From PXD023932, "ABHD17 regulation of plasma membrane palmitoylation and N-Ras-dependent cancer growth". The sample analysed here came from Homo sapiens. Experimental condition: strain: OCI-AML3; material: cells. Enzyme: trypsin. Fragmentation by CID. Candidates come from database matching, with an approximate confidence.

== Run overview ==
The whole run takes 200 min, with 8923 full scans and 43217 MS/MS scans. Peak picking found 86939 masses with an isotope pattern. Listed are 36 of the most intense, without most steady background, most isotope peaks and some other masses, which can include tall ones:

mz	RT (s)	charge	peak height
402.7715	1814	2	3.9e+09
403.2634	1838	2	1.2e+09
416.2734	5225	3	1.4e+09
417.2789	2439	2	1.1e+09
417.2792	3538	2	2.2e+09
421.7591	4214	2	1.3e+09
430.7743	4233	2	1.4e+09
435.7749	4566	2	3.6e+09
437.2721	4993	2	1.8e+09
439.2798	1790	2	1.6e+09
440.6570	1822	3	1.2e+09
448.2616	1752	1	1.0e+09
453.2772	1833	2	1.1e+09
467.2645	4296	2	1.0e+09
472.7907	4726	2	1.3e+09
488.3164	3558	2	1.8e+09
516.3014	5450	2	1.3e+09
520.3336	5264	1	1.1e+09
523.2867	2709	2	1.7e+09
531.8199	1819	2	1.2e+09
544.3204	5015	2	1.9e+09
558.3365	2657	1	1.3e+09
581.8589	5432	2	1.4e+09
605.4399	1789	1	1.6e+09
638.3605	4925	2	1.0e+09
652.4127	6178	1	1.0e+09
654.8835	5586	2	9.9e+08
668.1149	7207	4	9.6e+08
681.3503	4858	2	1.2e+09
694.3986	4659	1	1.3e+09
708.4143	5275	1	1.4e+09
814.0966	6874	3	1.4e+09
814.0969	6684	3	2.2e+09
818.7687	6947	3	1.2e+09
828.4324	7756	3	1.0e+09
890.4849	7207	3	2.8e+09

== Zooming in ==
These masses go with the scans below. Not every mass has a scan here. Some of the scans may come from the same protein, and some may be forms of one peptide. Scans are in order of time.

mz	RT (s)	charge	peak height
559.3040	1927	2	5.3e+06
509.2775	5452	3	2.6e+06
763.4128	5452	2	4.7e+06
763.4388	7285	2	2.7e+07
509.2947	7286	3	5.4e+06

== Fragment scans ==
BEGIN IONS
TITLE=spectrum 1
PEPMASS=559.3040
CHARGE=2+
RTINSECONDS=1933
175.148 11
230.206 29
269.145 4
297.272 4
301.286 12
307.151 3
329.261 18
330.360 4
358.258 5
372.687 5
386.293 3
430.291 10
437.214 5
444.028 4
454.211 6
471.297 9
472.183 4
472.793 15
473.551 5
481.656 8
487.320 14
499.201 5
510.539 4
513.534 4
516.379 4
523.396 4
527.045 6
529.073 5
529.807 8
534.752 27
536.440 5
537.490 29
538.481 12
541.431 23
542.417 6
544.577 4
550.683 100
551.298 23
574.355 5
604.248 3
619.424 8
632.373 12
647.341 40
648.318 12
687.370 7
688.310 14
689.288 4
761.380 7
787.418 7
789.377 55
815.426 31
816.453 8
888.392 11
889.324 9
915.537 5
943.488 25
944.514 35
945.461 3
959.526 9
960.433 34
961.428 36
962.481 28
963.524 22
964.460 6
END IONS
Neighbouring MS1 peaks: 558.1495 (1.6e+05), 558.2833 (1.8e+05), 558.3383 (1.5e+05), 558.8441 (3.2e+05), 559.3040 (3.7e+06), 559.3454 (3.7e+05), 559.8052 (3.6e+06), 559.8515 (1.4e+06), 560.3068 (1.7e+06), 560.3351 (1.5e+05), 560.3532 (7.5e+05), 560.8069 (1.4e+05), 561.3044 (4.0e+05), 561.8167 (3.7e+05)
Match: [TMT6plex]-VTGC[Carbamidomethyl]PAQR (confident, 99%)
Labelled peaks:
430.291 b2+
487.320 b3+
647.341 b4+
688.310 y6+
789.377 y7+
815.426 b6+
943.488 b7+

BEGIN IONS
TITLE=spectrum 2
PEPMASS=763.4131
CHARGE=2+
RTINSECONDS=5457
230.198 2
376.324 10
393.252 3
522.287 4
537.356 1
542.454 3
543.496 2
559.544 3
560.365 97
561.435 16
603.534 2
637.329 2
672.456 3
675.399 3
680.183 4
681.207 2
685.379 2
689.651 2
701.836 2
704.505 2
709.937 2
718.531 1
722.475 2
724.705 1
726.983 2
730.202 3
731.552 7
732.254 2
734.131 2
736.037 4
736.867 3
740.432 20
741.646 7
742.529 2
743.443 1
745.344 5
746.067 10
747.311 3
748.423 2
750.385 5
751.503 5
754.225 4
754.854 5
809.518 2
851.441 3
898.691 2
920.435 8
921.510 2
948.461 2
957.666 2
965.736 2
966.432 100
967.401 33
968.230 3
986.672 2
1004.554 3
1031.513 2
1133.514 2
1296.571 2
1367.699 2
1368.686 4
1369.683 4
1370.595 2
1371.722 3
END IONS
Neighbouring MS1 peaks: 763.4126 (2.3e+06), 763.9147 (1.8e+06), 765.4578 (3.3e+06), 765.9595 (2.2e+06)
Match: [TMT6plex]-YES[Formyl]LTDPSK[TMT6plex] (probable, 90%)
Labelled peaks:
393.252 b1+
522.287 b2+
560.365 y3+
637.329 b3+
675.399 y4+
750.385 b4+
851.441 b5+
948.461 b6-H2O+
966.432 b6+
1004.554 y7+

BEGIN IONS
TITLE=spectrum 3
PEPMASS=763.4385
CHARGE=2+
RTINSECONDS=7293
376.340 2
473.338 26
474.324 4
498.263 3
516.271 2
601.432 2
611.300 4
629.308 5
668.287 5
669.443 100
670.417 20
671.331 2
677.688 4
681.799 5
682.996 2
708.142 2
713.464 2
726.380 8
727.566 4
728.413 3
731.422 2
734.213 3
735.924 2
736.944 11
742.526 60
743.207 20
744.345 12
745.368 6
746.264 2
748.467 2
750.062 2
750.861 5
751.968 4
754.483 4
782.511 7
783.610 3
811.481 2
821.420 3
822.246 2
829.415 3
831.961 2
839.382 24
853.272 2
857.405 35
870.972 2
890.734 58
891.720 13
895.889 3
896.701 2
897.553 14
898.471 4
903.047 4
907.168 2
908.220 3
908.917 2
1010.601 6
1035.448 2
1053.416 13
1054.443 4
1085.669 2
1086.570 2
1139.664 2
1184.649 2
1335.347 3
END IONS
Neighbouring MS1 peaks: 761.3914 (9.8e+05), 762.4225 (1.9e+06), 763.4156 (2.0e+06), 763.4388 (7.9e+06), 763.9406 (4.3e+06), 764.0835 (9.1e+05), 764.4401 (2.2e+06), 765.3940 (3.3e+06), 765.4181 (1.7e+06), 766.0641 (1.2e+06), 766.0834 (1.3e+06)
Match: EGSIEIDIPVPK[TMT6plex] (confident, 99%)
Labelled peaks:
473.338 y2+
611.300 b6-H2O+
629.308 b6+
669.443 y4+
670.417 y10++
744.345 b7+
782.511 y5+
829.415 a8+
839.382 b8-H2O+
857.405 b8+
897.553 y6+
1010.601 y7+
1139.664 y8+

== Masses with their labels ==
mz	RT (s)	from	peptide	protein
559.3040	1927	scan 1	[TMT6plex]-VTGC[Carbamidomethyl]PAQR	CD83
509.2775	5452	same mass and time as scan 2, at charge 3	[TMT6plex]-YES[Formyl]LTDPSK[TMT6plex]	HSP90AB1 (or a close relative)
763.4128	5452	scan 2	[TMT6plex]-YES[Formyl]LTDPSK[TMT6plex]	HSP90AB1 (or a close relative)
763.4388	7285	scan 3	EGSIEIDIPVPK[TMT6plex]	MCCC1
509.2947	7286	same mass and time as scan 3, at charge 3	EGSIEIDIPVPK[TMT6plex]	MCCC1